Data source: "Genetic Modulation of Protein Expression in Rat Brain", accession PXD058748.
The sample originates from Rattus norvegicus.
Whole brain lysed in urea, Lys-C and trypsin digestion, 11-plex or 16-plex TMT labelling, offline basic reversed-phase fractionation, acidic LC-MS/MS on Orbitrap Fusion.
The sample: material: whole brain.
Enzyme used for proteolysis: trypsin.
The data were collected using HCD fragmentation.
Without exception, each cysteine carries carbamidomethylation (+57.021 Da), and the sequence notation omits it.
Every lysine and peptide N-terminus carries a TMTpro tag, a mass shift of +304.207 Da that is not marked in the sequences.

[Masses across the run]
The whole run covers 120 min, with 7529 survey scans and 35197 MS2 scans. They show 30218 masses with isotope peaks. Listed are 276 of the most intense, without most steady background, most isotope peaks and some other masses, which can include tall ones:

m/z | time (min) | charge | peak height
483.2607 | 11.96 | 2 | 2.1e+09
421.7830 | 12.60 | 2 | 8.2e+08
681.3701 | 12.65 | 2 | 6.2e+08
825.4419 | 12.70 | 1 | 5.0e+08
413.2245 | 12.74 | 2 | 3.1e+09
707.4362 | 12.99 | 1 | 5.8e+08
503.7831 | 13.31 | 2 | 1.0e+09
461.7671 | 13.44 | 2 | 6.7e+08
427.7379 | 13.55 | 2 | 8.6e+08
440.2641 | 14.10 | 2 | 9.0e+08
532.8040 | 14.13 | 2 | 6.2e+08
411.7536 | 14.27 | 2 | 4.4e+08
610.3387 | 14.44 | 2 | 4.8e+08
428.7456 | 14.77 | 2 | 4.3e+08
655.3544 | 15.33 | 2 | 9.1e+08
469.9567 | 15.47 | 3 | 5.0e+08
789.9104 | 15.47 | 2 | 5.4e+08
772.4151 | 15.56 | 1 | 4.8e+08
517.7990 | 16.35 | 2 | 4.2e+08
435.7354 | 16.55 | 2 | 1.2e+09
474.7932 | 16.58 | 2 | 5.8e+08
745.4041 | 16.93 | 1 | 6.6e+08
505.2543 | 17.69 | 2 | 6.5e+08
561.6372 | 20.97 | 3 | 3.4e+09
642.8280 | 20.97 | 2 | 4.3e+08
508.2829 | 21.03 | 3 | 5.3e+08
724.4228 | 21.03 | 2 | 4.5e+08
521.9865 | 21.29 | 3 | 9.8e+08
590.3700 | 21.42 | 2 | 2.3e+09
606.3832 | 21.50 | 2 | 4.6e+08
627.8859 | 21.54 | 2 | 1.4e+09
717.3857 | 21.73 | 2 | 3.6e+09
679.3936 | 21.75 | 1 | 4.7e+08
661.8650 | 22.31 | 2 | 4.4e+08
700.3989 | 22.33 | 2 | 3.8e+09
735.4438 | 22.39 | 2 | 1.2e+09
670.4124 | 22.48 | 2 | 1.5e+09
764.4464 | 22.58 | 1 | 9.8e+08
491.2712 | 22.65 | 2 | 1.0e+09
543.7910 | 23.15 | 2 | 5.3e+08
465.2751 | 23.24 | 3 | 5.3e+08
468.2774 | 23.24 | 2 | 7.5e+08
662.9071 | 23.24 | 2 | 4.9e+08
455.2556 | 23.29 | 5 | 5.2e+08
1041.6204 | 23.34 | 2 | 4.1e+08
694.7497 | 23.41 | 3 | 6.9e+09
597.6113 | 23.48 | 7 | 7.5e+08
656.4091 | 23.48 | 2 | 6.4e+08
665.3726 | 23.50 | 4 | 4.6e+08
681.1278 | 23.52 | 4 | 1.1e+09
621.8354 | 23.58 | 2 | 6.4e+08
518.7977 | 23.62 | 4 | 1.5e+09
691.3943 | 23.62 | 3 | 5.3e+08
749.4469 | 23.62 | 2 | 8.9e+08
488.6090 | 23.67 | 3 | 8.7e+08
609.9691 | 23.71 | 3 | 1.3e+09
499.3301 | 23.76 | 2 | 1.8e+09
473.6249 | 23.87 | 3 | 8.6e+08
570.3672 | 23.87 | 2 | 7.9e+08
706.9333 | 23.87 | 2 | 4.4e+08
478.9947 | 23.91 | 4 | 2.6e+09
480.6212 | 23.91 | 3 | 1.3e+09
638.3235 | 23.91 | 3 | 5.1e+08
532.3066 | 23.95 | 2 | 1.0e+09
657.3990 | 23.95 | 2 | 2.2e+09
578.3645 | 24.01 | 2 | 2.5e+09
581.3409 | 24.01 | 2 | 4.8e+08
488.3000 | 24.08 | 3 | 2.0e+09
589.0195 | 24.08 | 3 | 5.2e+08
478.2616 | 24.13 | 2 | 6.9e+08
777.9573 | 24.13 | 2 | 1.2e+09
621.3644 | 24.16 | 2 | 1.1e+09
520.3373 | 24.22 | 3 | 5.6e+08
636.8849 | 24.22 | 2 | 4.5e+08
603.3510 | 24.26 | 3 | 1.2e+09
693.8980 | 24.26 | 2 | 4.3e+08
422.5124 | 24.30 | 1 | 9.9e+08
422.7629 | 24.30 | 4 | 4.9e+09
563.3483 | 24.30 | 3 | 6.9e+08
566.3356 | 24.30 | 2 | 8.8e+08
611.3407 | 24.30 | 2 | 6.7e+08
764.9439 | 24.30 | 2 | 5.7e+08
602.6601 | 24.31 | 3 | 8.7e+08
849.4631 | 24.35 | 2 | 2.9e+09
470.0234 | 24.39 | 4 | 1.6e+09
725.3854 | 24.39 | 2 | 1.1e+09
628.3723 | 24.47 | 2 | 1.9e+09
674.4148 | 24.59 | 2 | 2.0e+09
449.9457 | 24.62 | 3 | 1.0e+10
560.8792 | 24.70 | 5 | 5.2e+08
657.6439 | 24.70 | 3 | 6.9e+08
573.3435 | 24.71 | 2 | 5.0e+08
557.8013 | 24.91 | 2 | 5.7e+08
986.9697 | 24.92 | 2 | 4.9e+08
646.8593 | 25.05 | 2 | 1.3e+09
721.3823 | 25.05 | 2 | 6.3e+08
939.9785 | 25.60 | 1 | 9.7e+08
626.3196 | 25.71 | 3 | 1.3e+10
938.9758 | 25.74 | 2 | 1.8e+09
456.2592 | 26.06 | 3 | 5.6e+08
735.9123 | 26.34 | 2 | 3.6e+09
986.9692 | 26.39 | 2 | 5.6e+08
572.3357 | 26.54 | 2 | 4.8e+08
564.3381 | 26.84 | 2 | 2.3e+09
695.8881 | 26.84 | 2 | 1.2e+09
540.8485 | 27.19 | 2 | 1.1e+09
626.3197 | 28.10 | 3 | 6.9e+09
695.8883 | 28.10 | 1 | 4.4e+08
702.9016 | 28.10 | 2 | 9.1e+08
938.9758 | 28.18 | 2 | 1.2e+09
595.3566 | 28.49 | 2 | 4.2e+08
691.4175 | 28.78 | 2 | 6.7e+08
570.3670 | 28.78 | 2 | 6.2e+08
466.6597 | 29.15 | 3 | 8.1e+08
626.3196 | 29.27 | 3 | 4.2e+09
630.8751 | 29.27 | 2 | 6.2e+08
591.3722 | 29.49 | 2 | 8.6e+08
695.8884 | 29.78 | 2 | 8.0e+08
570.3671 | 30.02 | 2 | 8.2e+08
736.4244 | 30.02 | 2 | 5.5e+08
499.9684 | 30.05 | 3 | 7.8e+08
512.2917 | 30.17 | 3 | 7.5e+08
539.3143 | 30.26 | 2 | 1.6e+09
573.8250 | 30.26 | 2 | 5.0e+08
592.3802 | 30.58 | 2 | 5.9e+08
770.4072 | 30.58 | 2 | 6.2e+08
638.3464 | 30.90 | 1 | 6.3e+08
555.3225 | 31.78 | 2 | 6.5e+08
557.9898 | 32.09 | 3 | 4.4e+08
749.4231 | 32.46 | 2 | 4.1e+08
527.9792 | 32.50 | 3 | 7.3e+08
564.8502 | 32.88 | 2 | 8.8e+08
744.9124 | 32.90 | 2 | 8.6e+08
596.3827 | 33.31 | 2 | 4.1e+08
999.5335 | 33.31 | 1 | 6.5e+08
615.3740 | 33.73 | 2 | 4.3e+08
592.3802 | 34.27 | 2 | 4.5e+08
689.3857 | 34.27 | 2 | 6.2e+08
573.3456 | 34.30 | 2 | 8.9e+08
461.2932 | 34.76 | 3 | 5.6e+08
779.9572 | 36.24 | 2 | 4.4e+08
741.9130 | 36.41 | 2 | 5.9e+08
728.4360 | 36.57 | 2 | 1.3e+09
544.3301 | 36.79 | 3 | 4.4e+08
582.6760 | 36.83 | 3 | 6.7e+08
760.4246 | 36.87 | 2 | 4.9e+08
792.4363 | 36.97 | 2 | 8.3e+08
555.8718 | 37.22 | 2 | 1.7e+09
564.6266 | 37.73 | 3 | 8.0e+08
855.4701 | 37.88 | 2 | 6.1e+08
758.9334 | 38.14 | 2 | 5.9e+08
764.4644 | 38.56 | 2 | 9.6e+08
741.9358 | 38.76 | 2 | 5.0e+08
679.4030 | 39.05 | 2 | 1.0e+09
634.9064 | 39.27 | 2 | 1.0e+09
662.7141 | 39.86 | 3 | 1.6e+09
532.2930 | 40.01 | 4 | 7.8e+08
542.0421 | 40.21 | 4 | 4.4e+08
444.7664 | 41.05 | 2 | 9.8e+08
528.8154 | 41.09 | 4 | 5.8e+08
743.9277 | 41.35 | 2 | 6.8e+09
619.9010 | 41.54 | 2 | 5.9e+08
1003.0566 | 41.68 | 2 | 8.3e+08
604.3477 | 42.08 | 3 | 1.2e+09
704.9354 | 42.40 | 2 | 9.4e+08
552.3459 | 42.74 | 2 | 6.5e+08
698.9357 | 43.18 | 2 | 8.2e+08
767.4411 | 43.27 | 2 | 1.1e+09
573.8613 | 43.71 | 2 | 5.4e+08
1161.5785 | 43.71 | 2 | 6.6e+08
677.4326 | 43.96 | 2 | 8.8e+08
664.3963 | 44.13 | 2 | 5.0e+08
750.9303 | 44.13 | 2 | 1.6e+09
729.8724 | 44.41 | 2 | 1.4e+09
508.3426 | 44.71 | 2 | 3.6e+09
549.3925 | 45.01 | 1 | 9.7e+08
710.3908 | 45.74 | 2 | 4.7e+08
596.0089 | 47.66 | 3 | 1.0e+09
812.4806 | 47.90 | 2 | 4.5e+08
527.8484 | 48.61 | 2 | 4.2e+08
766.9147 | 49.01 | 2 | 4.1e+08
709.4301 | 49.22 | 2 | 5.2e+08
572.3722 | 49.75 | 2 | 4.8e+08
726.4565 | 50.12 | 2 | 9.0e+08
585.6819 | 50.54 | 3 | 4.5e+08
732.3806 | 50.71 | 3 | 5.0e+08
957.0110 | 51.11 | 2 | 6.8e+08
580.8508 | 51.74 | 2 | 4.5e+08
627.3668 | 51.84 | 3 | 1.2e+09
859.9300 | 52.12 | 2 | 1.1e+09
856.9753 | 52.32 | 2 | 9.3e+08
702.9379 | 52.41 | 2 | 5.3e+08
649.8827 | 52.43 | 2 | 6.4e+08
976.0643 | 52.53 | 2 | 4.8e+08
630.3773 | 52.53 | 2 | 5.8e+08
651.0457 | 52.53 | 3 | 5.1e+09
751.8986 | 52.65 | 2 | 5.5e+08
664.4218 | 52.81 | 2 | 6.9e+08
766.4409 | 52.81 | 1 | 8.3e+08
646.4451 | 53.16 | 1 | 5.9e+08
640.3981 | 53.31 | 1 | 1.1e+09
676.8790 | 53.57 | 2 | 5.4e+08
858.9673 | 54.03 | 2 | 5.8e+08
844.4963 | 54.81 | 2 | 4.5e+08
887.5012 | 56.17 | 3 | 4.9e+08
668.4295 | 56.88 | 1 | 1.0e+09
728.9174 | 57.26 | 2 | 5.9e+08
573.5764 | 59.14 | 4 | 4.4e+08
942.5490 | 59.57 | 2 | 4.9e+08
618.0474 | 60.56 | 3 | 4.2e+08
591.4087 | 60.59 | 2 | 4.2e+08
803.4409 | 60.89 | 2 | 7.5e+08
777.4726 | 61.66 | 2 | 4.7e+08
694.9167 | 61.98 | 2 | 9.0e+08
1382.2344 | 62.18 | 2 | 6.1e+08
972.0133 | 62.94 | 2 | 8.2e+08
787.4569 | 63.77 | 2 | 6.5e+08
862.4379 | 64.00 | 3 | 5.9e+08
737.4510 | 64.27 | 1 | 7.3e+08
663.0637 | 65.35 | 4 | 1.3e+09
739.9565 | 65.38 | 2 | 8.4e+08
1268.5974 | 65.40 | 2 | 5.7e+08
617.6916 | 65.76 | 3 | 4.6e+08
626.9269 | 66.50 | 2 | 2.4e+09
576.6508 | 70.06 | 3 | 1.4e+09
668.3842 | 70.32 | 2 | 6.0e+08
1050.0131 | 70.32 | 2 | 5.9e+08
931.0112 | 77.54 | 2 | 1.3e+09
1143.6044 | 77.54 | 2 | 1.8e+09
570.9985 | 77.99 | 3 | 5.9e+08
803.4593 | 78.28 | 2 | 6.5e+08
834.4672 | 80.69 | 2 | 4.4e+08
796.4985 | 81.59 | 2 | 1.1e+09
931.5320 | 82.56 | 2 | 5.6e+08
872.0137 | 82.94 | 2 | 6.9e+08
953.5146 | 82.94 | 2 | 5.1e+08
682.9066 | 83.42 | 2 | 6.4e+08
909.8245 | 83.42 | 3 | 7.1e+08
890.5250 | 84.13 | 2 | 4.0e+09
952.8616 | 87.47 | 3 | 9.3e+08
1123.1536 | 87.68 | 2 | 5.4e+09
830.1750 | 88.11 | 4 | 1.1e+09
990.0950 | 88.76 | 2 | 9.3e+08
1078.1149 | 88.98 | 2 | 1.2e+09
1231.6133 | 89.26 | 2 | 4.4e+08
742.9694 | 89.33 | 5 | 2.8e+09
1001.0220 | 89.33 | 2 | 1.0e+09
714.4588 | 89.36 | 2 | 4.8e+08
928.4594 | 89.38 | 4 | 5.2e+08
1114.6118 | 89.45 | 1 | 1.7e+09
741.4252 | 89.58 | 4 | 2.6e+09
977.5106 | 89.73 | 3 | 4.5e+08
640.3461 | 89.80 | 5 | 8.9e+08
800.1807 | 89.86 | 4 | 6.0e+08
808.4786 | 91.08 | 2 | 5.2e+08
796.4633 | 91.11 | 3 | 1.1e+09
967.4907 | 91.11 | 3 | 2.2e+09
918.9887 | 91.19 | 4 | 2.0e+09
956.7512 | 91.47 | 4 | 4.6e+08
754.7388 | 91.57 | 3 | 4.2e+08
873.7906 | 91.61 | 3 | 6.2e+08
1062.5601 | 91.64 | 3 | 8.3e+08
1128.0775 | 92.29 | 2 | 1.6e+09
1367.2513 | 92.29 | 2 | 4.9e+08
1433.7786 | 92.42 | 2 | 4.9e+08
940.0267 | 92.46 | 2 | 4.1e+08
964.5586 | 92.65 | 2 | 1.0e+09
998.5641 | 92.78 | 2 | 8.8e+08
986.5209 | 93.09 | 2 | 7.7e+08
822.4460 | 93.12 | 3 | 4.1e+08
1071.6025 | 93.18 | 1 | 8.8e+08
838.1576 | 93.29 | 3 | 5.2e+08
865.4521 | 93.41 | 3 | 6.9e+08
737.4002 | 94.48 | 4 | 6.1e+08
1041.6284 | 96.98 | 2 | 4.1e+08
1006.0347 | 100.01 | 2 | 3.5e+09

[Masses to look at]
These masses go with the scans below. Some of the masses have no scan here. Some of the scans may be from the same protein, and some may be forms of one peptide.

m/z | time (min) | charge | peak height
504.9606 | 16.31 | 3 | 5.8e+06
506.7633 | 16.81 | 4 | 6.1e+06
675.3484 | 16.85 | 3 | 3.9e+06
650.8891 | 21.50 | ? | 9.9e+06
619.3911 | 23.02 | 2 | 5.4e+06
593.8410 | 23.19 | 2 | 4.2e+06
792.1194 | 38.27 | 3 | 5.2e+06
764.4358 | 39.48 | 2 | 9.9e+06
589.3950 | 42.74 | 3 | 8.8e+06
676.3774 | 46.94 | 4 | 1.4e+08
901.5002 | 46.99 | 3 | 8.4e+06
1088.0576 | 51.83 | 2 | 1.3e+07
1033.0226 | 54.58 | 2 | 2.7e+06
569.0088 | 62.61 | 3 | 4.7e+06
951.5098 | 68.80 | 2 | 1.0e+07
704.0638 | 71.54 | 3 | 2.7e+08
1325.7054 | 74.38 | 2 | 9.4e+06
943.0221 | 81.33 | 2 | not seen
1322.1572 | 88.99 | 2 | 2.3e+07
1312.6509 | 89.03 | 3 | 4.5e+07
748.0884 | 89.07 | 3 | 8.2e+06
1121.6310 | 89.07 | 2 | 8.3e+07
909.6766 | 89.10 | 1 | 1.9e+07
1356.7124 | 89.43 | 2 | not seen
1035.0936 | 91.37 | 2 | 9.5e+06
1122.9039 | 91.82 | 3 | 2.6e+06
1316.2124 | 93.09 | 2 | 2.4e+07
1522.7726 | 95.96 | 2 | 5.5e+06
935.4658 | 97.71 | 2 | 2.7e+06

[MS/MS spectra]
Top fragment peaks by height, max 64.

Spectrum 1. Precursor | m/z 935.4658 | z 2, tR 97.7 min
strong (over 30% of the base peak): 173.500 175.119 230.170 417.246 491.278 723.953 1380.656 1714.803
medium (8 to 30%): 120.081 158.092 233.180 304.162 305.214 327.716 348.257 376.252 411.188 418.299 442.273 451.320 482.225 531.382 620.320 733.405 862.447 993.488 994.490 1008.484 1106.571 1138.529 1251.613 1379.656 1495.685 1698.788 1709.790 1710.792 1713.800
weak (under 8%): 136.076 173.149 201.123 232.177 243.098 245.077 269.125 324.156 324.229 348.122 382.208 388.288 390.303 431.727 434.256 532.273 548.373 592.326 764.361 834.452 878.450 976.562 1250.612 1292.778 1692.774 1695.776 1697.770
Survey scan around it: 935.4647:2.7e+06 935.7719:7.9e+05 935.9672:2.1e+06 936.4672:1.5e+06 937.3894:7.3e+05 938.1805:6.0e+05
Best match: ADEIEMIMTDLER
How sure: secure
Close rivals: none close
From: Homeobox protein cut-like 1 (Cux1, P53565)
Fragment assignments: 175.119 [y1] | 304.162 [y2] | 417.246 [y3] | 532.273 [y4] | 764.361 [y6] | 1008.484 [y8] | 1250.612 [y10] | 1379.656 [y11] | 376.252 [b1] | 491.278 [b2] | 620.320 [b3] | 733.405 [b4] | 862.447 [b5] | 993.488 [b6] | 1106.571 [b7] | 158.092 [y1-NH3] | 348.257 [a1] | 592.326 [a3] | 834.452 [a5] | 245.077 [int. DE] | 348.122 [int. MTD] | 305.214 [whole tag] | 994.490 [b6 M+1]

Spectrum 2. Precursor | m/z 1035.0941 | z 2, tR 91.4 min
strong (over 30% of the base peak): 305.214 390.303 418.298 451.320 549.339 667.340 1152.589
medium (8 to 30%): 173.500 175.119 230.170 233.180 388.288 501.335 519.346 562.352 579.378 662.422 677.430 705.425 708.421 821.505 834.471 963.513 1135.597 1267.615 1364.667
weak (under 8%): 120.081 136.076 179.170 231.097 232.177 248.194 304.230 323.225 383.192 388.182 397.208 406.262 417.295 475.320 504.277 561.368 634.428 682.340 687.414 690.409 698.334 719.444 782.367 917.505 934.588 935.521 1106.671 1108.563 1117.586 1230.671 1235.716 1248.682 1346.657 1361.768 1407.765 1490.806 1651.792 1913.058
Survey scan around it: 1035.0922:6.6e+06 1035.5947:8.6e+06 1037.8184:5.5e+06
Best match: IMLGDEATLLEQK
How sure: secure
Close rivals: none close
From: Nuclear pore complex protein Nup85 (Nup85, Q4QQS8)
Fragment assignments: 451.320 [y1] | 579.378 [y2] | 708.421 [y3] | 821.505 [y4] | 934.588 [y5] | 1106.671 [y7] | 1235.716 [y8] | 1407.765 [y10] | 418.298 [b1] | 549.339 [b2] | 662.422 [b3] | 719.444 [b4] | 834.471 [b5] | 963.513 [b6] | 1135.597 [b8] | 1248.682 [b9] | 1361.768 [b10] | 1490.806 [b11] | 561.368 [y2-H2O] | 562.352 [y2-NH3] | 690.409 [y3-H2O] | 1117.586 [b8-H2O] | 1230.671 [b9-H2O] | 390.303 [a1] | 634.428 [a3] | 935.521 [a6] | 305.214 [whole tag]

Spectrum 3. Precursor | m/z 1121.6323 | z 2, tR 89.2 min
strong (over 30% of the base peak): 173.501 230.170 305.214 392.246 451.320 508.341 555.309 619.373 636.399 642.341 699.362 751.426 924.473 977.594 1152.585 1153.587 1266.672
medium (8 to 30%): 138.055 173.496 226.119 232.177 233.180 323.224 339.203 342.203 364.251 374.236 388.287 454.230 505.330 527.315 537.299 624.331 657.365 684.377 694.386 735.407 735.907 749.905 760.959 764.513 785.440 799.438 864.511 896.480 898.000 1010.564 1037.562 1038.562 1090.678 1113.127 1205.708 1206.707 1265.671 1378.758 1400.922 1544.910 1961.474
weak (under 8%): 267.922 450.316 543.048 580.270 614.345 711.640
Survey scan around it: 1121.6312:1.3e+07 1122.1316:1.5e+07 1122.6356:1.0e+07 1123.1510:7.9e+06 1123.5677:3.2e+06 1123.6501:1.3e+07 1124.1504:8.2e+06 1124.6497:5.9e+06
Best match: SYSGPQIDILIDQGK
How sure: secure
Close rivals: none close
From: S-formylglutathione hydrolase (Esd, B0BNE5)
Fragment assignments: 451.320 [y1] | 508.341 [y2] | 636.399 [y3] | 751.426 [y4] | 864.511 [y5] | 977.594 [y6] | 1090.678 [y7] | 1205.708 [y8] | 392.246 [b1] | 555.309 [b2] | 642.341 [b3] | 699.362 [b4] | 924.473 [b6] | 1037.562 [b7] | 1152.585 [b8] | 1265.671 [b9] | 1378.758 [b10] | 619.373 [y3-NH3] | 537.299 [b2-H2O] | 624.331 [b3-H2O] | 364.251 [a1] | 527.315 [a2] | 614.345 [a3] | 896.480 [a6] | 1113.127 [p-NH3(2+)] | 226.119 [int. PQ] | 339.203 [int. PQI] | 342.203 [int. IDI] | 454.230 [int. PQID] | 305.214 [whole tag] | 1038.562 [b7 M+1] | 1153.587 [b8 M+1]

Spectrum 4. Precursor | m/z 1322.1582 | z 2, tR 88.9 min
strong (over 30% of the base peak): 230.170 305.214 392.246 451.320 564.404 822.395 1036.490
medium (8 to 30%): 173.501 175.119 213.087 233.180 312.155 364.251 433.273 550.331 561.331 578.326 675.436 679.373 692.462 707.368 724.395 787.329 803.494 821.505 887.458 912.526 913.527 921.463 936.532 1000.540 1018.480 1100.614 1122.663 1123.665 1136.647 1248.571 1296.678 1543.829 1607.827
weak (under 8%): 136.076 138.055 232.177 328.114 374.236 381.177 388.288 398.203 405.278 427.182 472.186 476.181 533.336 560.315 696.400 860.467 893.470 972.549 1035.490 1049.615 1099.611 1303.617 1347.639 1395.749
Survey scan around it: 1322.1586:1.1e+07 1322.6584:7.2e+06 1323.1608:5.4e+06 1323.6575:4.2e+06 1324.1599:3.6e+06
Best match: SWEDVDPDVCSLDEQLK
How sure: secure
Close rivals: none close
From: Microtubule-associated protein 1S (Map1s, P0C5W1)
Fragment assignments: 451.320 [y1] | 564.404 [y2] | 692.462 [y3] | 821.505 [y4] | 936.532 [y5] | 1049.615 [y6] | 1136.647 [y7] | 1296.678 [y8] | 1395.749 [y9] | 1607.827 [y11] | 392.246 [b1] | 578.326 [b2] | 707.368 [b3] | 822.395 [b4] | 921.463 [b5] | 1036.490 [b6] | 1248.571 [b8] | 1347.639 [b9] | 675.436 [y3-NH3] | 803.494 [y4-H2O] | 560.315 [b2-H2O] | 1018.480 [b6-H2O] | 364.251 [a1] | 550.331 [a2] | 679.373 [a3] | 893.470 [a5] | 213.087 [int. DP] | 312.155 [int. VDP] | 328.114 [int. DPD] | 427.182 [int. DVDP] | 472.186 [int. PDVC] | 476.181 [int. CSLD] | 305.214 [whole tag]

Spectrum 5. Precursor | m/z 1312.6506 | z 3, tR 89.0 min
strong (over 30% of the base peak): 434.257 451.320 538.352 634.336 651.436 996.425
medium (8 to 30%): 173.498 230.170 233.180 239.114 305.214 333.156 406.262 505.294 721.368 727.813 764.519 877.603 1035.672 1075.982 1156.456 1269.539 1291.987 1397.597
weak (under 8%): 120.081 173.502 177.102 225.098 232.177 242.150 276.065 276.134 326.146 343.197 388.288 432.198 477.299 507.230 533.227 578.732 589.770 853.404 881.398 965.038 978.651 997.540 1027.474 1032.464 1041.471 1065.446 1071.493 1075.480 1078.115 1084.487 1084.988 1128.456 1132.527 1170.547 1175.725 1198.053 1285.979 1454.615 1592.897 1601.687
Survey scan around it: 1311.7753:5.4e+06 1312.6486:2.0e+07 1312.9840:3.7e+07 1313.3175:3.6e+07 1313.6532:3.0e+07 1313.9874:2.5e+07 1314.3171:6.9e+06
Best match: EAESCDCLQGFQLTHSLGGGTGSGM(ox)GTLLISK
How sure: secure
Close rivals: none close
From: Tubulin beta chain (Tubb4a, A6KQR9) (or a close relative)
Fragment assignments: 451.320 [y1] | 538.352 [y2] | 651.436 [y3] | 764.519 [y4] | 877.603 [y5] | 978.651 [y6] | 1035.672 [y7] | 434.257 [b1] | 505.294 [b2] | 634.336 [b3] | 721.368 [b4] | 881.398 [b5] | 996.425 [b6] | 1156.456 [b7] | 1269.539 [b8] | 1397.597 [b9] | 1454.615 [b10] | 1601.687 [b11] | 1084.487 [b16(2+)] | 1198.053 [b19(2+)] | 1175.725 [y9-CH4SO] | 1032.464 [b15-NH3(2+)] | 1075.480 [b16-H2O(2+)] | 1075.982 [b16-NH3(2+)] | 1132.527 [b17-NH3(2+)] | 406.262 [a1] | 477.299 [a2] | 853.404 [a5] | 1128.456 [a7] | 225.098 [int. HS] | 239.114 [int. TH] | 242.150 [int. LQ] | 276.065 [int. CD] | 276.134 [int. FQ] | 326.146 [int. THS] | 333.156 [int. QGF] | 343.197 [int. QLT] | 120.081 [imm. F] | 305.214 [whole tag] | 1084.988 [b16(2+) M+1]

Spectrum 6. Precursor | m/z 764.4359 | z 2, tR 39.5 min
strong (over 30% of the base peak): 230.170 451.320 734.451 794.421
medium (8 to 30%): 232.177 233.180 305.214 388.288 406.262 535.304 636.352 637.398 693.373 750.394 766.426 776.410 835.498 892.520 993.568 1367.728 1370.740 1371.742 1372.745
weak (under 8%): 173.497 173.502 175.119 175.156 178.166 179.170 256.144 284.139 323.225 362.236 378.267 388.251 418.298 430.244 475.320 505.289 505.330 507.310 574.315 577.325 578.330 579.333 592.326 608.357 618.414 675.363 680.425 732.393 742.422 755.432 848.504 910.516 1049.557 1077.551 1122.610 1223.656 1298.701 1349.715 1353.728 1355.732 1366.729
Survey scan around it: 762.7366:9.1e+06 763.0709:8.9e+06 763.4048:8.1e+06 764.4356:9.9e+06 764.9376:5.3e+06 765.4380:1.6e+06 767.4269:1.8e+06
Best match: TETGTPWK
How sure: secure
Close rivals: none close
From: Oxysterol-binding protein (Osbpl11, A6IRL8)
Fragment assignments: 451.320 [y1] | 637.398 [y2] | 734.451 [y3] | 835.498 [y4] | 892.520 [y5] | 993.568 [y6] | 1122.610 [y7] | 406.262 [b1] | 535.304 [b2] | 636.352 [b3] | 693.373 [b4] | 794.421 [b5] | 1077.551 [b7] | 675.363 [b4-H2O] | 776.410 [b5-H2O] | 378.267 [a1] | 507.310 [a2] | 608.357 [a3] | 766.426 [a5] | 1049.557 [a7] | 755.432 [p-H2O(2+)] | 256.144 [int. PW-CO] | 284.139 [int. PW] | 305.214 [whole tag]

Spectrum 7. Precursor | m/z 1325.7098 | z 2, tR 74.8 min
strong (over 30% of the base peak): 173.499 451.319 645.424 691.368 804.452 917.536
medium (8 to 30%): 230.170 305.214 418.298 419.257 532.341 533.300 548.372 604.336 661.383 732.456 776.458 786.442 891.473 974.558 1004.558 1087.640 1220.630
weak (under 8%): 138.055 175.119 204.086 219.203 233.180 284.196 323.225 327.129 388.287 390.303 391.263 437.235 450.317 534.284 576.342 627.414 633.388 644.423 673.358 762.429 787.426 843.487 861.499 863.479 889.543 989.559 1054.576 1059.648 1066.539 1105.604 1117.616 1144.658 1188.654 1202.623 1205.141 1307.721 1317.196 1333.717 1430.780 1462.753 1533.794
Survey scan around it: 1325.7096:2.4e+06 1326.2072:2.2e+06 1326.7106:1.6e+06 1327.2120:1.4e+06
Best match: LNETELTDLEAQQESPPK
How sure: secure
Close rivals: none close
From: Solute carrier family 39 member 10 (Slc39a10, D4A517)
Fragment assignments: 451.319 [y1] | 548.372 [y2] | 645.424 [y3] | 732.456 [y4] | 861.499 [y5] | 989.559 [y6] | 1117.616 [y7] | 1188.654 [y8] | 1430.780 [y10] | 418.298 [b1] | 532.341 [b2] | 661.383 [b3] | 762.429 [b4] | 891.473 [b5] | 1004.558 [b6] | 1105.604 [b7] | 1220.630 [b8] | 1333.717 [b9] | 1462.753 [b10] | 1533.794 [b11] | 627.414 [y3-H2O] | 843.487 [y5-H2O] | 1202.623 [b8-H2O] | 390.303 [a1] | 633.388 [a3] | 863.479 [a5] | 1317.196 [p-NH3(2+)] | 305.214 [whole tag]

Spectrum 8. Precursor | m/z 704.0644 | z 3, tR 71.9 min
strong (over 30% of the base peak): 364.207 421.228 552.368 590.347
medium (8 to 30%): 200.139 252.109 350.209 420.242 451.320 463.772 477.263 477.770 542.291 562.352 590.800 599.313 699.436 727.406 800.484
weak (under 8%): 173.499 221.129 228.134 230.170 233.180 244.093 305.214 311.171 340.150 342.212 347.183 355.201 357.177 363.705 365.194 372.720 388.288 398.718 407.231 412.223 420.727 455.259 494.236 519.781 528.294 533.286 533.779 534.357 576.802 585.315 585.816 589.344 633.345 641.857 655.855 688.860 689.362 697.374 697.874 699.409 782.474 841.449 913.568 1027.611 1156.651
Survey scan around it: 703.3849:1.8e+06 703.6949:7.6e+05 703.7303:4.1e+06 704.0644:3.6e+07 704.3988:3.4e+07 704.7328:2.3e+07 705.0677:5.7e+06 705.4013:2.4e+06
Best match: DGIHNLENITFTK
How sure: secure
Close rivals: none close
From: Proteasome subunit beta type-2 (Psmb2, P40307)
Fragment assignments: 451.320 [y1] | 552.368 [y2] | 699.436 [y3] | 800.484 [y4] | 913.568 [y5] | 1027.611 [y6] | 1156.651 [y7] | 420.242 [b1] | 477.263 [b2] | 590.347 [b3] | 727.406 [b4] | 364.207 [b4(2+)] | 841.449 [b5] | 421.228 [b5(2+)] | 477.770 [b6(2+)] | 542.291 [b7(2+)] | 599.313 [b8(2+)] | 655.855 [b9(2+)] | 534.357 [y2-H2O] | 782.474 [y4-H2O] | 355.201 [b4-H2O(2+)] | 412.223 [b5-H2O(2+)] | 533.286 [b7-H2O(2+)] | 533.779 [b7-NH3(2+)] | 590.800 [b8-NH3(2+)] | 697.374 [b10-H2O(2+)] | 562.352 [a3] | 699.409 [a4] | 200.139 [int. NL-CO] | 228.134 [int. NL] | 244.093 [int. EN] | 252.109 [int. HN] | 357.177 [int. NLE] | 365.194 [int. IHN] | 494.236 [int. HNLE] | 305.214 [whole tag]

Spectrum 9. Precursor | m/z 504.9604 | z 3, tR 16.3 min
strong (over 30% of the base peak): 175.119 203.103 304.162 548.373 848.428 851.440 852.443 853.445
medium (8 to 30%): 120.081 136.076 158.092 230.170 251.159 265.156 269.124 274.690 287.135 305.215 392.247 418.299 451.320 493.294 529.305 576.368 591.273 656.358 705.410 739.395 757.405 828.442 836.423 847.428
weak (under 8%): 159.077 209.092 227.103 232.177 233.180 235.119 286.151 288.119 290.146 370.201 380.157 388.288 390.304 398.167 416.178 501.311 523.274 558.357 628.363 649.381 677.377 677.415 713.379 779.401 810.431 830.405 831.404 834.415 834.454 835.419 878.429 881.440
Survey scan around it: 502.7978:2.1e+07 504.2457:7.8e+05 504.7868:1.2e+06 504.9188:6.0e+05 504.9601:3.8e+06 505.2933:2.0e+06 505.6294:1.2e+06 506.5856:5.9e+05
Best match: STYTAHPK
How sure: probable
Close rivals: none close
From: Hepatocyte growth factor-regulated tyrosine kinase substrate (Hgs, Q9JJ50)
Fragment assignments: 451.320 [y1] | 548.373 [y2] | 274.690 [y2(2+)] | 392.247 [b1] | 493.294 [b2] | 656.358 [b3] | 757.405 [b4] | 828.442 [b5] | 739.395 [b4-H2O] | 810.431 [b5-H2O] | 628.363 [a3] | 136.076 [imm. Y] | 305.215 [whole tag]

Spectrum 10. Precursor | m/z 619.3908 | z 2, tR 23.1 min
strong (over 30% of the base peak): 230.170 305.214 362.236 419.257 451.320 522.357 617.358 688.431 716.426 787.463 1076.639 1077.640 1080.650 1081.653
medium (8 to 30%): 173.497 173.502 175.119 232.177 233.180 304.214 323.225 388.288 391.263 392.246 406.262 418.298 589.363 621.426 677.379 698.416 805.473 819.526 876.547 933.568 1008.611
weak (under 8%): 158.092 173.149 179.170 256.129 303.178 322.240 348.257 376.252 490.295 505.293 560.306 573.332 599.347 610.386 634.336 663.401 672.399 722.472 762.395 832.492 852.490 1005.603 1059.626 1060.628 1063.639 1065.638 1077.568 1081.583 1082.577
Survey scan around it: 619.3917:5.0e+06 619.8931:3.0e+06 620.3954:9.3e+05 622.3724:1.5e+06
Best match: GGPTVAK
How sure: secure
Close rivals: none close
From: Adenosine deaminase-like (A0ABK0M726)
Fragment assignments: 451.320 [y1] | 522.357 [y2] | 621.426 [y3] | 722.472 [y4] | 819.526 [y5] | 876.547 [y6] | 362.236 [b1] | 419.257 [b2] | 617.358 [b4] | 716.426 [b5] | 787.463 [b6] | 599.347 [b4-H2O] | 698.416 [b5-H2O] | 391.263 [a2] | 589.363 [a4] | 688.431 [a5] | 610.386 [p-H2O(2+)] | 256.129 [int. GPT] | 305.214 [whole tag]

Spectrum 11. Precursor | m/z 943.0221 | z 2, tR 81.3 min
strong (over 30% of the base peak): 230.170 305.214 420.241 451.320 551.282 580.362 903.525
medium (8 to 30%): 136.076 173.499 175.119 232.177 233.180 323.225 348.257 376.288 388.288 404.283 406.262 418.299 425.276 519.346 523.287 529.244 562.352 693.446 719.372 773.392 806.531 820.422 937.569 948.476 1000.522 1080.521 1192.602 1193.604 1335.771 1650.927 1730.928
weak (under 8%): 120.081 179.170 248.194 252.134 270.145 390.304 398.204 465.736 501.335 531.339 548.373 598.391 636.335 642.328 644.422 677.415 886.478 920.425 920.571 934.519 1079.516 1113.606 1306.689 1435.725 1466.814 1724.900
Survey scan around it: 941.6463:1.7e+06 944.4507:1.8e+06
Best match: DMPATQMLLEK
How sure: secure
Close rivals: none close
From: STE20-related kinase adapter protein alpha (Strada, Q7TNZ6)
Fragment assignments: 451.320 [y1] | 580.362 [y2] | 693.446 [y3] | 806.531 [y4] | 937.569 [y5] | 420.241 [b1] | 551.282 [b2] | 719.372 [b4] | 820.422 [b5] | 948.476 [b6] | 1079.516 [b7] | 1192.602 [b8] | 562.352 [y2-H2O] | 523.287 [a2] | 934.519 [p-NH3(2+)] | 252.134 [int. PAT-H2O] | 270.145 [int. PAT] | 398.204 [int. PATQ] | 529.244 [int. PATQM] | 642.328 [int. PATQML] | 305.214 [whole tag] | 1193.604 [b8 M+1]

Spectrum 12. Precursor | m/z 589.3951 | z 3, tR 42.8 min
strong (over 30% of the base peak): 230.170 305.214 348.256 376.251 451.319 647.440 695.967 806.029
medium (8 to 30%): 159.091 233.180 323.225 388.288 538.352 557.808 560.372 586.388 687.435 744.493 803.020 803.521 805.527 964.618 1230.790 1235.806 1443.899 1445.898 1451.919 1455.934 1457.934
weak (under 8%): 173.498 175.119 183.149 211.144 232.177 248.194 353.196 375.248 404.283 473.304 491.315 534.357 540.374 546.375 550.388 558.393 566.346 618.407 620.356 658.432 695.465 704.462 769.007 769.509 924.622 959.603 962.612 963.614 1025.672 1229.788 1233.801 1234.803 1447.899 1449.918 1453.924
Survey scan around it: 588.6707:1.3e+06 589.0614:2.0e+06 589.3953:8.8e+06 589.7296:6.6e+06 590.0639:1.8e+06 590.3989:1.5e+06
Best match: APLTKPVK
How sure: secure
Close rivals: none close
From: Cell cycle exit and neuronal differentiation protein 1 (Cend1, Q5FVI4)
Fragment assignments: 451.319 [y1] | 550.388 [y2] | 647.440 [y3] | 540.374 [y4(2+)] | 695.967 [y7(2+)] | 376.251 [b1] | 473.304 [b2] | 586.388 [b3] | 687.435 [b4] | 560.372 [b5(2+)] | 658.432 [b7(2+)] | 348.256 [a1] | 558.393 [a3] | 183.149 [int. PL-CO] | 211.144 [int. PL] | 534.357 [int. TK] | 744.493 [int. PLTK] | 305.214 [whole tag]

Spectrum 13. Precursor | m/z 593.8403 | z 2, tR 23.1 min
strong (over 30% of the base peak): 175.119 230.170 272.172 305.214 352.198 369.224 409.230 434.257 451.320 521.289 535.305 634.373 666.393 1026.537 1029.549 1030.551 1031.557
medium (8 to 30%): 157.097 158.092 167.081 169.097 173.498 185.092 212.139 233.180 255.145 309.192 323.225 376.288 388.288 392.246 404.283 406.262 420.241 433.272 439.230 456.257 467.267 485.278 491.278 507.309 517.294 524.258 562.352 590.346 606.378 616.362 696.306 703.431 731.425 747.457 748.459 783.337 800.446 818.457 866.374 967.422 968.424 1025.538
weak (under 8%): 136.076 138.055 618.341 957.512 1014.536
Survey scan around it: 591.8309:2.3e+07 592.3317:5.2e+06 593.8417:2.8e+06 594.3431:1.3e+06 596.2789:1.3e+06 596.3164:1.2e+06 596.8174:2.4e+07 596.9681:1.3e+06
Best match: SEPISPPR
How sure: secure
Close rivals: none close
From: Similar to myocyte enhancer factor 2C, isoform CRA_b (LOC309957, A6JBS0)
Fragment assignments: 175.119 [y1] | 272.172 [y2] | 369.224 [y3] | 456.257 [y4] | 666.393 [y6] | 392.246 [b1] | 521.289 [b2] | 618.341 [b3] | 731.425 [b4] | 818.457 [b5] | 158.092 [y1-NH3] | 255.145 [y2-NH3] | 352.198 [y3-NH3] | 439.230 [y4-NH3] | 800.446 [b5-H2O] | 590.346 [a3] | 703.431 [a4] | 305.214 [whole tag]

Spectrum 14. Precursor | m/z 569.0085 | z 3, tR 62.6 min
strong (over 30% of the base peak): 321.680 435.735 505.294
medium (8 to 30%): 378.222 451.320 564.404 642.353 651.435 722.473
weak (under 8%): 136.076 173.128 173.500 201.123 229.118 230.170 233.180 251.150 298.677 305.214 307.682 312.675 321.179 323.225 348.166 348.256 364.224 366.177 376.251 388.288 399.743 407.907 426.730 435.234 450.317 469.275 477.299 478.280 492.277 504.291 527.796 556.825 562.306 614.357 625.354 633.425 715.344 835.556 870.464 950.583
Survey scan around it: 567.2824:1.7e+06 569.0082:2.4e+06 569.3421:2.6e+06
Best match: AEHLDLASLK
How sure: secure
Close rivals: none close
From: Retinol dehydrogenase 13 (ENSRNOG00000062480, A0A8I6AG15)
Fragment assignments: 451.320 [y1] | 564.404 [y2] | 651.435 [y3] | 722.473 [y4] | 835.556 [y5] | 950.583 [y6] | 376.251 [b1] | 505.294 [b2] | 642.353 [b3] | 321.680 [b3(2+)] | 378.222 [b4(2+)] | 870.464 [b5] | 435.735 [b5(2+)] | 492.277 [b6(2+)] | 527.796 [b7(2+)] | 633.425 [y3-H2O] | 312.675 [b3-H2O(2+)] | 426.730 [b5-H2O(2+)] | 562.306 [b8-H2O(2+)] | 348.256 [a1] | 477.299 [a2] | 614.357 [a3] | 173.128 [int. SL-CO] | 201.123 [int. SL] | 229.118 [int. LD] | 251.150 [int. HL] | 366.177 [int. HLD] | 305.214 [whole tag]

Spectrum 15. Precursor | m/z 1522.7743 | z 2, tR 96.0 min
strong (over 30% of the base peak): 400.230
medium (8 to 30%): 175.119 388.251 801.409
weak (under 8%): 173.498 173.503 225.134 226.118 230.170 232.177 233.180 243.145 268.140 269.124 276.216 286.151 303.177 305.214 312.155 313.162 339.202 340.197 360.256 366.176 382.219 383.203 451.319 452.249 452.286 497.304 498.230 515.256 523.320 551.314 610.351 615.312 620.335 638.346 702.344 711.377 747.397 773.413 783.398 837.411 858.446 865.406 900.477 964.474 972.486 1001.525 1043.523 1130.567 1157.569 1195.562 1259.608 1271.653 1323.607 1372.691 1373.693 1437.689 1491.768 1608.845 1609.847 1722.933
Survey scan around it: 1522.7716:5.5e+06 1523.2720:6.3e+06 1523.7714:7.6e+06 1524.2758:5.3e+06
Best match: M(ox)YSYVTEELPQLINANFPVDPQR
How sure: secure
Close rivals: none close
From: S-formylglutathione hydrolase (Esd, B0BNE5)
Fragment assignments: 175.119 [y1] | 303.177 [y2] | 400.230 [y3] | 515.256 [y4] | 711.377 [y6] | 858.446 [y7] | 972.486 [y8] | 1043.523 [y9] | 1157.569 [y10] | 1608.845 [y14] | 452.249 [b1] | 615.312 [b2] | 702.344 [b3] | 865.406 [b4] | 964.474 [b5] | 1323.607 [b8] | 286.151 [y2-NH3] | 382.219 [y3-H2O] | 383.203 [y3-NH3] | 498.230 [y4-NH3] | 747.397 [y13-H2O(2+)] | 551.314 [b2-CH4SO] | 638.346 [b3-CH4SO] | 801.409 [b4-CH4SO] | 900.477 [b5-CH4SO] | 1001.525 [b6-CH4SO] | 1130.567 [b7-CH4SO] | 1259.608 [b8-CH4SO] | 1372.691 [b9-CH4SO] | 837.411 [a4] | 226.118 [int. PQ] | 312.155 [int. PVD] | 339.202 [int. LPQ] | 452.286 [int. LPQL] | 305.214 [whole tag] | 1373.693 [b9-CH4SO M+1] | 1609.847 [y14 M+1]

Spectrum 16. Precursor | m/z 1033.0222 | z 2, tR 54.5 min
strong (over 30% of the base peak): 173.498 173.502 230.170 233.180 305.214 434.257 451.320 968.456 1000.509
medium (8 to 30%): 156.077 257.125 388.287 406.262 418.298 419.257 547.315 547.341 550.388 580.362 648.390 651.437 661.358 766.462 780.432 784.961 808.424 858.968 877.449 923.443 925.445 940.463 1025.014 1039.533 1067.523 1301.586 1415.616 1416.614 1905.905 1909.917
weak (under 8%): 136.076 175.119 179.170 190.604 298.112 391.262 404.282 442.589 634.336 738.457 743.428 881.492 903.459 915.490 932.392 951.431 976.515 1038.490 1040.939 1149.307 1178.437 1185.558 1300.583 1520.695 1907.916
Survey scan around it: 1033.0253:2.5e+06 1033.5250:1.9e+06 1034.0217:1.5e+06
Best match: EITCDNFDDTVK
How sure: secure
Close rivals: none close
From: Structural maintenance of chromosomes flexible hinge domain containing 1 (Smchd1, A0A8I6GAU4)
Fragment assignments: 451.320 [y1] | 550.388 [y2] | 651.437 [y3] | 766.462 [y4] | 881.492 [y5] | 434.257 [b1] | 547.341 [b2] | 648.390 [b3] | 808.424 [b4] | 923.443 [b5] | 406.262 [a1] | 305.214 [whole tag]

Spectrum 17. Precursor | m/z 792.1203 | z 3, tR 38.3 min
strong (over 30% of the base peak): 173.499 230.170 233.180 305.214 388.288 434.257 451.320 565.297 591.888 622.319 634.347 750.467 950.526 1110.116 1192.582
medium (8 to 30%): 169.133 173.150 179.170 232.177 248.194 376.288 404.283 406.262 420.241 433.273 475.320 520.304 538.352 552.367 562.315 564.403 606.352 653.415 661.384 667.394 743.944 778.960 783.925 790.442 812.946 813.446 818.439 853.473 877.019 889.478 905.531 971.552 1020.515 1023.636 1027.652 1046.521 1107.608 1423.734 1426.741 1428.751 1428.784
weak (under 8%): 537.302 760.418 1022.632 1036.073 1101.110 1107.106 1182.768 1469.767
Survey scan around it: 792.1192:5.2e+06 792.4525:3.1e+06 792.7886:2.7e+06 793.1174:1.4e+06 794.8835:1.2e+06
Best match: EMGPVASTDKPTTK
How sure: secure
Close rivals: none close
From: protein-tyrosine-phosphatase (Ptprt, A0ABK0M3K7)
Fragment assignments: 451.320 [y1] | 552.367 [y2] | 653.415 [y3] | 750.467 [y4] | 1182.768 [y5] | 591.888 [y5(2+)] | 778.960 [y9(2+)] | 877.019 [y11(2+)] | 905.531 [y12(2+)] | 434.257 [b1] | 565.297 [b2] | 622.319 [b3] | 818.439 [b5] | 889.478 [b6] | 1192.582 [b9] | 812.946 [b10(2+)] | 406.262 [a1] | 537.302 [a2] | 790.442 [a5] | 305.214 [whole tag] | 813.446 [b10(2+) M+1]

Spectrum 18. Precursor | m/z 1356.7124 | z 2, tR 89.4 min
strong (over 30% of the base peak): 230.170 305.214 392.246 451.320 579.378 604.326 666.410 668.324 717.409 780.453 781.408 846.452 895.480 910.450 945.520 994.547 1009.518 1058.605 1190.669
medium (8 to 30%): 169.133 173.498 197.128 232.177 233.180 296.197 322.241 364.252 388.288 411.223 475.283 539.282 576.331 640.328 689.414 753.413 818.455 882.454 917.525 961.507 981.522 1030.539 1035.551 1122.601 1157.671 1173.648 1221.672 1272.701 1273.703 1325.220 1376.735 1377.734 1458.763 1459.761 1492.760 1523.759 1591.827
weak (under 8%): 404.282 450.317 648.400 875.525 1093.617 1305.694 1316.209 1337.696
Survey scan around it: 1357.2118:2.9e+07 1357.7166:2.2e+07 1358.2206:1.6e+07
Best match: SM(ox)EIEVLVDADPVVDNSQK
How sure: secure
Close rivals: none close
From: Cytosolic acyl coenzyme A thioester hydrolase (Acot7, Q64559)
Fragment assignments: 451.320 [y1] | 579.378 [y2] | 666.410 [y3] | 780.453 [y4] | 895.480 [y5] | 994.547 [y6] | 1093.617 [y7] | 1190.669 [y8] | 1305.694 [y9] | 1376.735 [y10] | 392.246 [b1] | 539.282 [b2] | 668.324 [b3] | 781.408 [b4] | 910.450 [b5] | 1009.518 [b6] | 1122.601 [b7] | 1221.672 [b8] | 648.400 [y3-H2O] | 1173.648 [y8-NH3] | 475.283 [b2-CH4SO] | 604.326 [b3-CH4SO] | 717.409 [b4-CH4SO] | 846.452 [b5-CH4SO] | 945.520 [b6-CH4SO] | 1058.605 [b7-CH4SO] | 1157.671 [b8-CH4SO] | 1272.701 [b9-CH4SO] | 1458.763 [b11-CH4SO] | 364.252 [a1] | 640.328 [a3] | 753.413 [a4] | 882.454 [a5] | 981.522 [a6] | 169.133 [int. PV-CO] | 197.128 [int. PV] | 296.197 [int. PVV] | 411.223 [int. DPVV] | 305.214 [whole tag] | 1273.703 [b9-CH4SO M+1]

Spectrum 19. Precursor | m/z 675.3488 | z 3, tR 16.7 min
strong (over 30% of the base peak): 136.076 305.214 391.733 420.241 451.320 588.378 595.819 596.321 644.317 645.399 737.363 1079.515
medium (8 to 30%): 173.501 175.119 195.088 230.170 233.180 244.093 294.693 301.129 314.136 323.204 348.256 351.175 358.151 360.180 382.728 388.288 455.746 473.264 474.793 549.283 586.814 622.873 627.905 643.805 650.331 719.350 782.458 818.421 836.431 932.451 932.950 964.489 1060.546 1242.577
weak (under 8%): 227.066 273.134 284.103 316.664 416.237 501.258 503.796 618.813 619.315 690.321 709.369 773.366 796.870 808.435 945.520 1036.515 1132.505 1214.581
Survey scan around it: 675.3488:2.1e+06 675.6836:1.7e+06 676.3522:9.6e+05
Best match: DETSVQDYHGHK
How sure: secure
Close rivals: none close
From: Prolyl endopeptidase (Prep, O70196)
Fragment assignments: 451.320 [y1] | 588.378 [y2] | 294.693 [y2(2+)] | 645.399 [y3] | 323.204 [y3(2+)] | 782.458 [y4] | 391.733 [y4(2+)] | 945.520 [y5] | 473.264 [y5(2+)] | 1060.546 [y6] | 420.241 [b1] | 549.283 [b2] | 650.331 [b3] | 737.363 [b4] | 836.431 [b5] | 964.489 [b6] | 1079.515 [b7] | 1242.577 [b8] | 690.321 [b9(2+)] | 719.350 [b4-H2O] | 818.421 [b5-H2O] | 709.369 [a4] | 808.435 [a5] | 1214.581 [a8] | 195.088 [int. HG] | 244.093 [int. QD] | 273.134 [int. YH-CO] | 301.129 [int. YH] | 358.151 [int. YHG] | 136.076 [imm. Y] | 305.214 [whole tag]

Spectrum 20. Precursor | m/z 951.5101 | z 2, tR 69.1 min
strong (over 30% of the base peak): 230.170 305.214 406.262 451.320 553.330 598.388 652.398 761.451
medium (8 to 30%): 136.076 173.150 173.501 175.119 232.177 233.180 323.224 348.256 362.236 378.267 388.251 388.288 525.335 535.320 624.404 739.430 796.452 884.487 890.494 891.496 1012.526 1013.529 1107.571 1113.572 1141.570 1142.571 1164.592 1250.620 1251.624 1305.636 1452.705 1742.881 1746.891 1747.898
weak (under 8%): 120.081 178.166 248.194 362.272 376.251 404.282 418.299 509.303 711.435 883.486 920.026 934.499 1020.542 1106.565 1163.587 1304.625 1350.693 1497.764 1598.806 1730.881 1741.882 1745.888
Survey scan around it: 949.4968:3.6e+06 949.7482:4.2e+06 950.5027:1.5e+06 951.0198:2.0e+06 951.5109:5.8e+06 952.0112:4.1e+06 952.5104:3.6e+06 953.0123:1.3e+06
Best match: TFVSGSEEYFK
How sure: secure
Close rivals: none close
From: Sodium- and chloride-dependent glycine transporter 2 (Slc6a5, P58295)
Fragment assignments: 451.320 [y1] | 598.388 [y2] | 761.451 [y3] | 890.494 [y4] | 1106.565 [y6] | 1163.587 [y7] | 1250.620 [y8] | 406.262 [b1] | 553.330 [b2] | 652.398 [b3] | 739.430 [b4] | 796.452 [b5] | 883.486 [b6] | 1012.526 [b7] | 1141.570 [b8] | 1304.625 [b9] | 535.320 [b2-H2O] | 378.267 [a1] | 525.335 [a2] | 624.404 [a3] | 711.435 [a4] | 1113.572 [a8] | 120.081 [imm. F] | 136.076 [imm. Y] | 305.214 [whole tag] | 891.496 [y4 M+1] | 1013.529 [b7 M+1] | 1164.592 [y7 M+1]

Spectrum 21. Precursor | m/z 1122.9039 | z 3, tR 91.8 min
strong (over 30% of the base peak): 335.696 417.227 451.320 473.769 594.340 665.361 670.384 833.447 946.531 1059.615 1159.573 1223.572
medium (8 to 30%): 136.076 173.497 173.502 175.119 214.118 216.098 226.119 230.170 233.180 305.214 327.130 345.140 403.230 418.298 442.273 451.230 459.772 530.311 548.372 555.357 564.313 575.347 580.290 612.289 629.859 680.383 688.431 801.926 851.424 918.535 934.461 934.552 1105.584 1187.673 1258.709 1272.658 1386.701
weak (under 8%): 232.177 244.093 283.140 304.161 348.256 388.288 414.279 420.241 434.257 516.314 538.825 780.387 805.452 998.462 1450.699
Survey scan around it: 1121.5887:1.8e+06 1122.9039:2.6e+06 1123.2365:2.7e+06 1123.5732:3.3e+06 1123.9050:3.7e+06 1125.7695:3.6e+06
Best match: HLDYLIQATNETNVNIPQM(ox)ADTLFER
How sure: secure
Close rivals: none close
From: Clathrin coat assembly protein AP180 (Snap91, Q05140)
Fragment assignments: 175.119 [y1] | 304.161 [y2] | 451.230 [y3] | 226.119 [y3(2+)] | 564.313 [y4] | 665.361 [y5] | 780.387 [y6] | 851.424 [y7] | 998.462 [y8] | 1223.572 [y10] | 612.289 [y10(2+)] | 1450.699 [y12] | 442.273 [b1] | 555.357 [b2] | 670.384 [b3] | 335.696 [b3(2+)] | 833.447 [b4] | 417.227 [b4(2+)] | 946.531 [b5] | 473.769 [b5(2+)] | 1059.615 [b6] | 530.311 [b6(2+)] | 1187.673 [b7] | 594.340 [b7(2+)] | 1258.709 [b8] | 629.859 [b8(2+)] | 680.383 [b9(2+)] | 801.926 [b11(2+)] | 934.461 [y8-CH4SO] | 1159.573 [y10-CH4SO] | 580.290 [y10-CH4SO(2+)] | 1272.658 [y11-CH4SO] | 1386.701 [y12-CH4SO] | 414.279 [a1] | 805.452 [a4] | 918.535 [a5] | 214.118 [int. NV] | 216.098 [int. TN] | 244.093 [int. NE] | 327.130 [int. TNE-H2O] | 345.140 [int. TNE] | 136.076 [imm. Y] | 305.214 [whole tag]

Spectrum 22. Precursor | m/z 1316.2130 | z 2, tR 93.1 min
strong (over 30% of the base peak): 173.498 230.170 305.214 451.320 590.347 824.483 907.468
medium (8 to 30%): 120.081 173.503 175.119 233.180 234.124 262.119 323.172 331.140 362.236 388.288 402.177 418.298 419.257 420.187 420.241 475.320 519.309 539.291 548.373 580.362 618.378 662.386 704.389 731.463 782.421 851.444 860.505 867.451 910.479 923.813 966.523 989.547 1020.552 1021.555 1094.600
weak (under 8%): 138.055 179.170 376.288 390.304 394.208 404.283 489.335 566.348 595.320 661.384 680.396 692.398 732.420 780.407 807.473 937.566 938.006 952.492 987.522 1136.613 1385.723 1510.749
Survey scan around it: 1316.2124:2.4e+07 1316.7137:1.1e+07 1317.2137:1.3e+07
Best match: GLDTTDIGTCAITAIPFEK
How sure: secure
Close rivals: none close
From: Bridge-like lipid transfer protein family member 1 (Bltp1, F1LVK0)
Fragment assignments: 451.320 [y1] | 580.362 [y2] | 824.483 [y4] | 937.566 [y5] | 362.236 [b1] | 475.320 [b2] | 590.347 [b3] | 907.468 [b6] | 1020.552 [b7] | 120.081 [imm. F] | 305.214 [whole tag] | 1021.555 [b7 M+1]

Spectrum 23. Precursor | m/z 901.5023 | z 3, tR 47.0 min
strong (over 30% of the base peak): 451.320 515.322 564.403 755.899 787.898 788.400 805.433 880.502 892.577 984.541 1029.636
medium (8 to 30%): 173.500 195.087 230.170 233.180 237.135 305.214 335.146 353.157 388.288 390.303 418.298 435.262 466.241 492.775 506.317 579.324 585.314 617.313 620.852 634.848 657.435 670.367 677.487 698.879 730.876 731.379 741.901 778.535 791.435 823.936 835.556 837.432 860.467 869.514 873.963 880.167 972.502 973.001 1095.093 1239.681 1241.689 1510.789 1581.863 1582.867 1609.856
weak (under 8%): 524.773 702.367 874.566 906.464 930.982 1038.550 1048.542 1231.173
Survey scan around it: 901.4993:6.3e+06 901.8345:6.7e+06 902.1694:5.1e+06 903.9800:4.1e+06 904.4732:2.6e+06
Best match: IM(ox)RPDDANVAGNVHGGTILK
How sure: secure
Close rivals: none close
From: Cytosolic acyl coenzyme A thioester hydrolase (Acot7, Q64559)
Fragment assignments: 451.320 [y1] | 564.403 [y2] | 677.487 [y3] | 778.535 [y4] | 835.556 [y5] | 892.577 [y6] | 1029.636 [y7] | 515.322 [y7(2+)] | 418.298 [b1] | 1048.542 [b6] | 524.773 [b6(2+)] | 617.313 [b8(2+)] | 702.367 [b10(2+)] | 730.876 [b11(2+)] | 787.898 [b12(2+)] | 837.432 [b13(2+)] | 874.566 [y6-H2O] | 506.317 [y7-H2O(2+)] | 657.435 [b3-CH4SO] | 869.514 [b5-CH4SO] | 984.541 [b6-CH4SO] | 1510.789 [b12-CH4SO] | 1609.856 [b13-CH4SO] | 390.303 [a1] | 880.167 [p-CH4SO(3+)] | 195.087 [int. HG] | 237.135 [int. VH] | 353.157 [int. HGGT] | 305.214 [whole tag] | 731.379 [b11(2+) M+1] | 788.400 [b12(2+) M+1]

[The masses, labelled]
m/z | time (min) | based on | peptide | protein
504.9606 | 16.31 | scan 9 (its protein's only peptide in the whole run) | STYTAHPK | Hgs (rests on one peptide)
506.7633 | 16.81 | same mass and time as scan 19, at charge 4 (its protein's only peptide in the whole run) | DETSVQDYHGHK | Prep (rests on one peptide)
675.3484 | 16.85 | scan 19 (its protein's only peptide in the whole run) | DETSVQDYHGHK | Prep (rests on one peptide)
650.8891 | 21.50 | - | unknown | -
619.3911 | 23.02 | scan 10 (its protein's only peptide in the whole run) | GGPTVAK | Adenosine deaminase-like (A0ABK0M726) (rests on one peptide)
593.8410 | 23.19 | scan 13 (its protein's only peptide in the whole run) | SEPISPPR | Similar to myocyte enhancer factor 2C, isoform CRA_b (A6JBS0) (rests on one peptide)
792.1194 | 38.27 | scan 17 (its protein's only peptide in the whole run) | EMGPVASTDKPTTK | Ptprt (rests on one peptide)
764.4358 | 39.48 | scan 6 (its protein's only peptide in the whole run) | TETGTPWK | Osbpl11 (rests on one peptide)
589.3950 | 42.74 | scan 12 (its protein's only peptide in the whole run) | APLTKPVK | Cend1 (rests on one peptide)
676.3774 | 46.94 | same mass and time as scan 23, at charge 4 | IM(ox)RPDDANVAGNVHGGTILK | Acot7
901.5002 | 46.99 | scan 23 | IM(ox)RPDDANVAGNVHGGTILK | Acot7
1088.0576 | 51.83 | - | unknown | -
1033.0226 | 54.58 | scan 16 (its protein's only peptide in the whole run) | EITCDNFDDTVK | Smchd1 (rests on one peptide)
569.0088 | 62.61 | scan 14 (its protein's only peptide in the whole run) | AEHLDLASLK | Retinol dehydrogenase 13 (A0A8I6AG15) (rests on one peptide)
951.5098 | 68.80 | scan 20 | TFVSGSEEYFK | Slc6a5
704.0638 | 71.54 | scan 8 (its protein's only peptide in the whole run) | DGIHNLENITFTK | Psmb2 (rests on one peptide)
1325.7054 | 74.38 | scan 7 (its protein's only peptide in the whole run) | LNETELTDLEAQQESPPK | Slc39a10 (rests on one peptide)
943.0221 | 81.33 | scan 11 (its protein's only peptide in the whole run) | DMPATQMLLEK | Strada (rests on one peptide)
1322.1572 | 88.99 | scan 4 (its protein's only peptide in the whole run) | SWEDVDPDVCSLDEQLK | Map1s (rests on one peptide)
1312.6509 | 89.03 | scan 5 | EAESCDCLQGFQLTHSLGGGTGSGM(ox)GTLLISK | Tubb4a (or a close relative)
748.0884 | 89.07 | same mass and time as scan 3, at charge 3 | SYSGPQIDILIDQGK | Esd
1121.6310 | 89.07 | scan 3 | SYSGPQIDILIDQGK | Esd
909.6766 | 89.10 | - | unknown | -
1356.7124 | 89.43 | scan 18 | SM(ox)EIEVLVDADPVVDNSQK | Acot7
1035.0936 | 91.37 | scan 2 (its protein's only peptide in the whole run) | IMLGDEATLLEQK | Nup85 (rests on one peptide)
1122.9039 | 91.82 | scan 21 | HLDYLIQATNETNVNIPQM(ox)ADTLFER | Snap91
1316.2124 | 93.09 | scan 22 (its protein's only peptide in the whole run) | GLDTTDIGTCAITAIPFEK | Bltp1 (rests on one peptide)
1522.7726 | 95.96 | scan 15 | M(ox)YSYVTEELPQLINANFPVDPQR | Esd
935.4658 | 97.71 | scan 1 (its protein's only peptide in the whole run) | ADEIEMIMTDLER | Cux1 (rests on one peptide)

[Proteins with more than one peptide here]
- Scans 3 and 15: 2 peptides of S-formylglutathione hydrolase (Esd, B0BNE5). These scans cover residues 120-142 and 210-224 of its 282 residues.
- Scans 18 and 23: 2 peptides of Cytosolic acyl coenzyme A thioester hydrolase (Acot7, Q64559). These scans cover residues 60-79 and 304-322 of its 381 residues.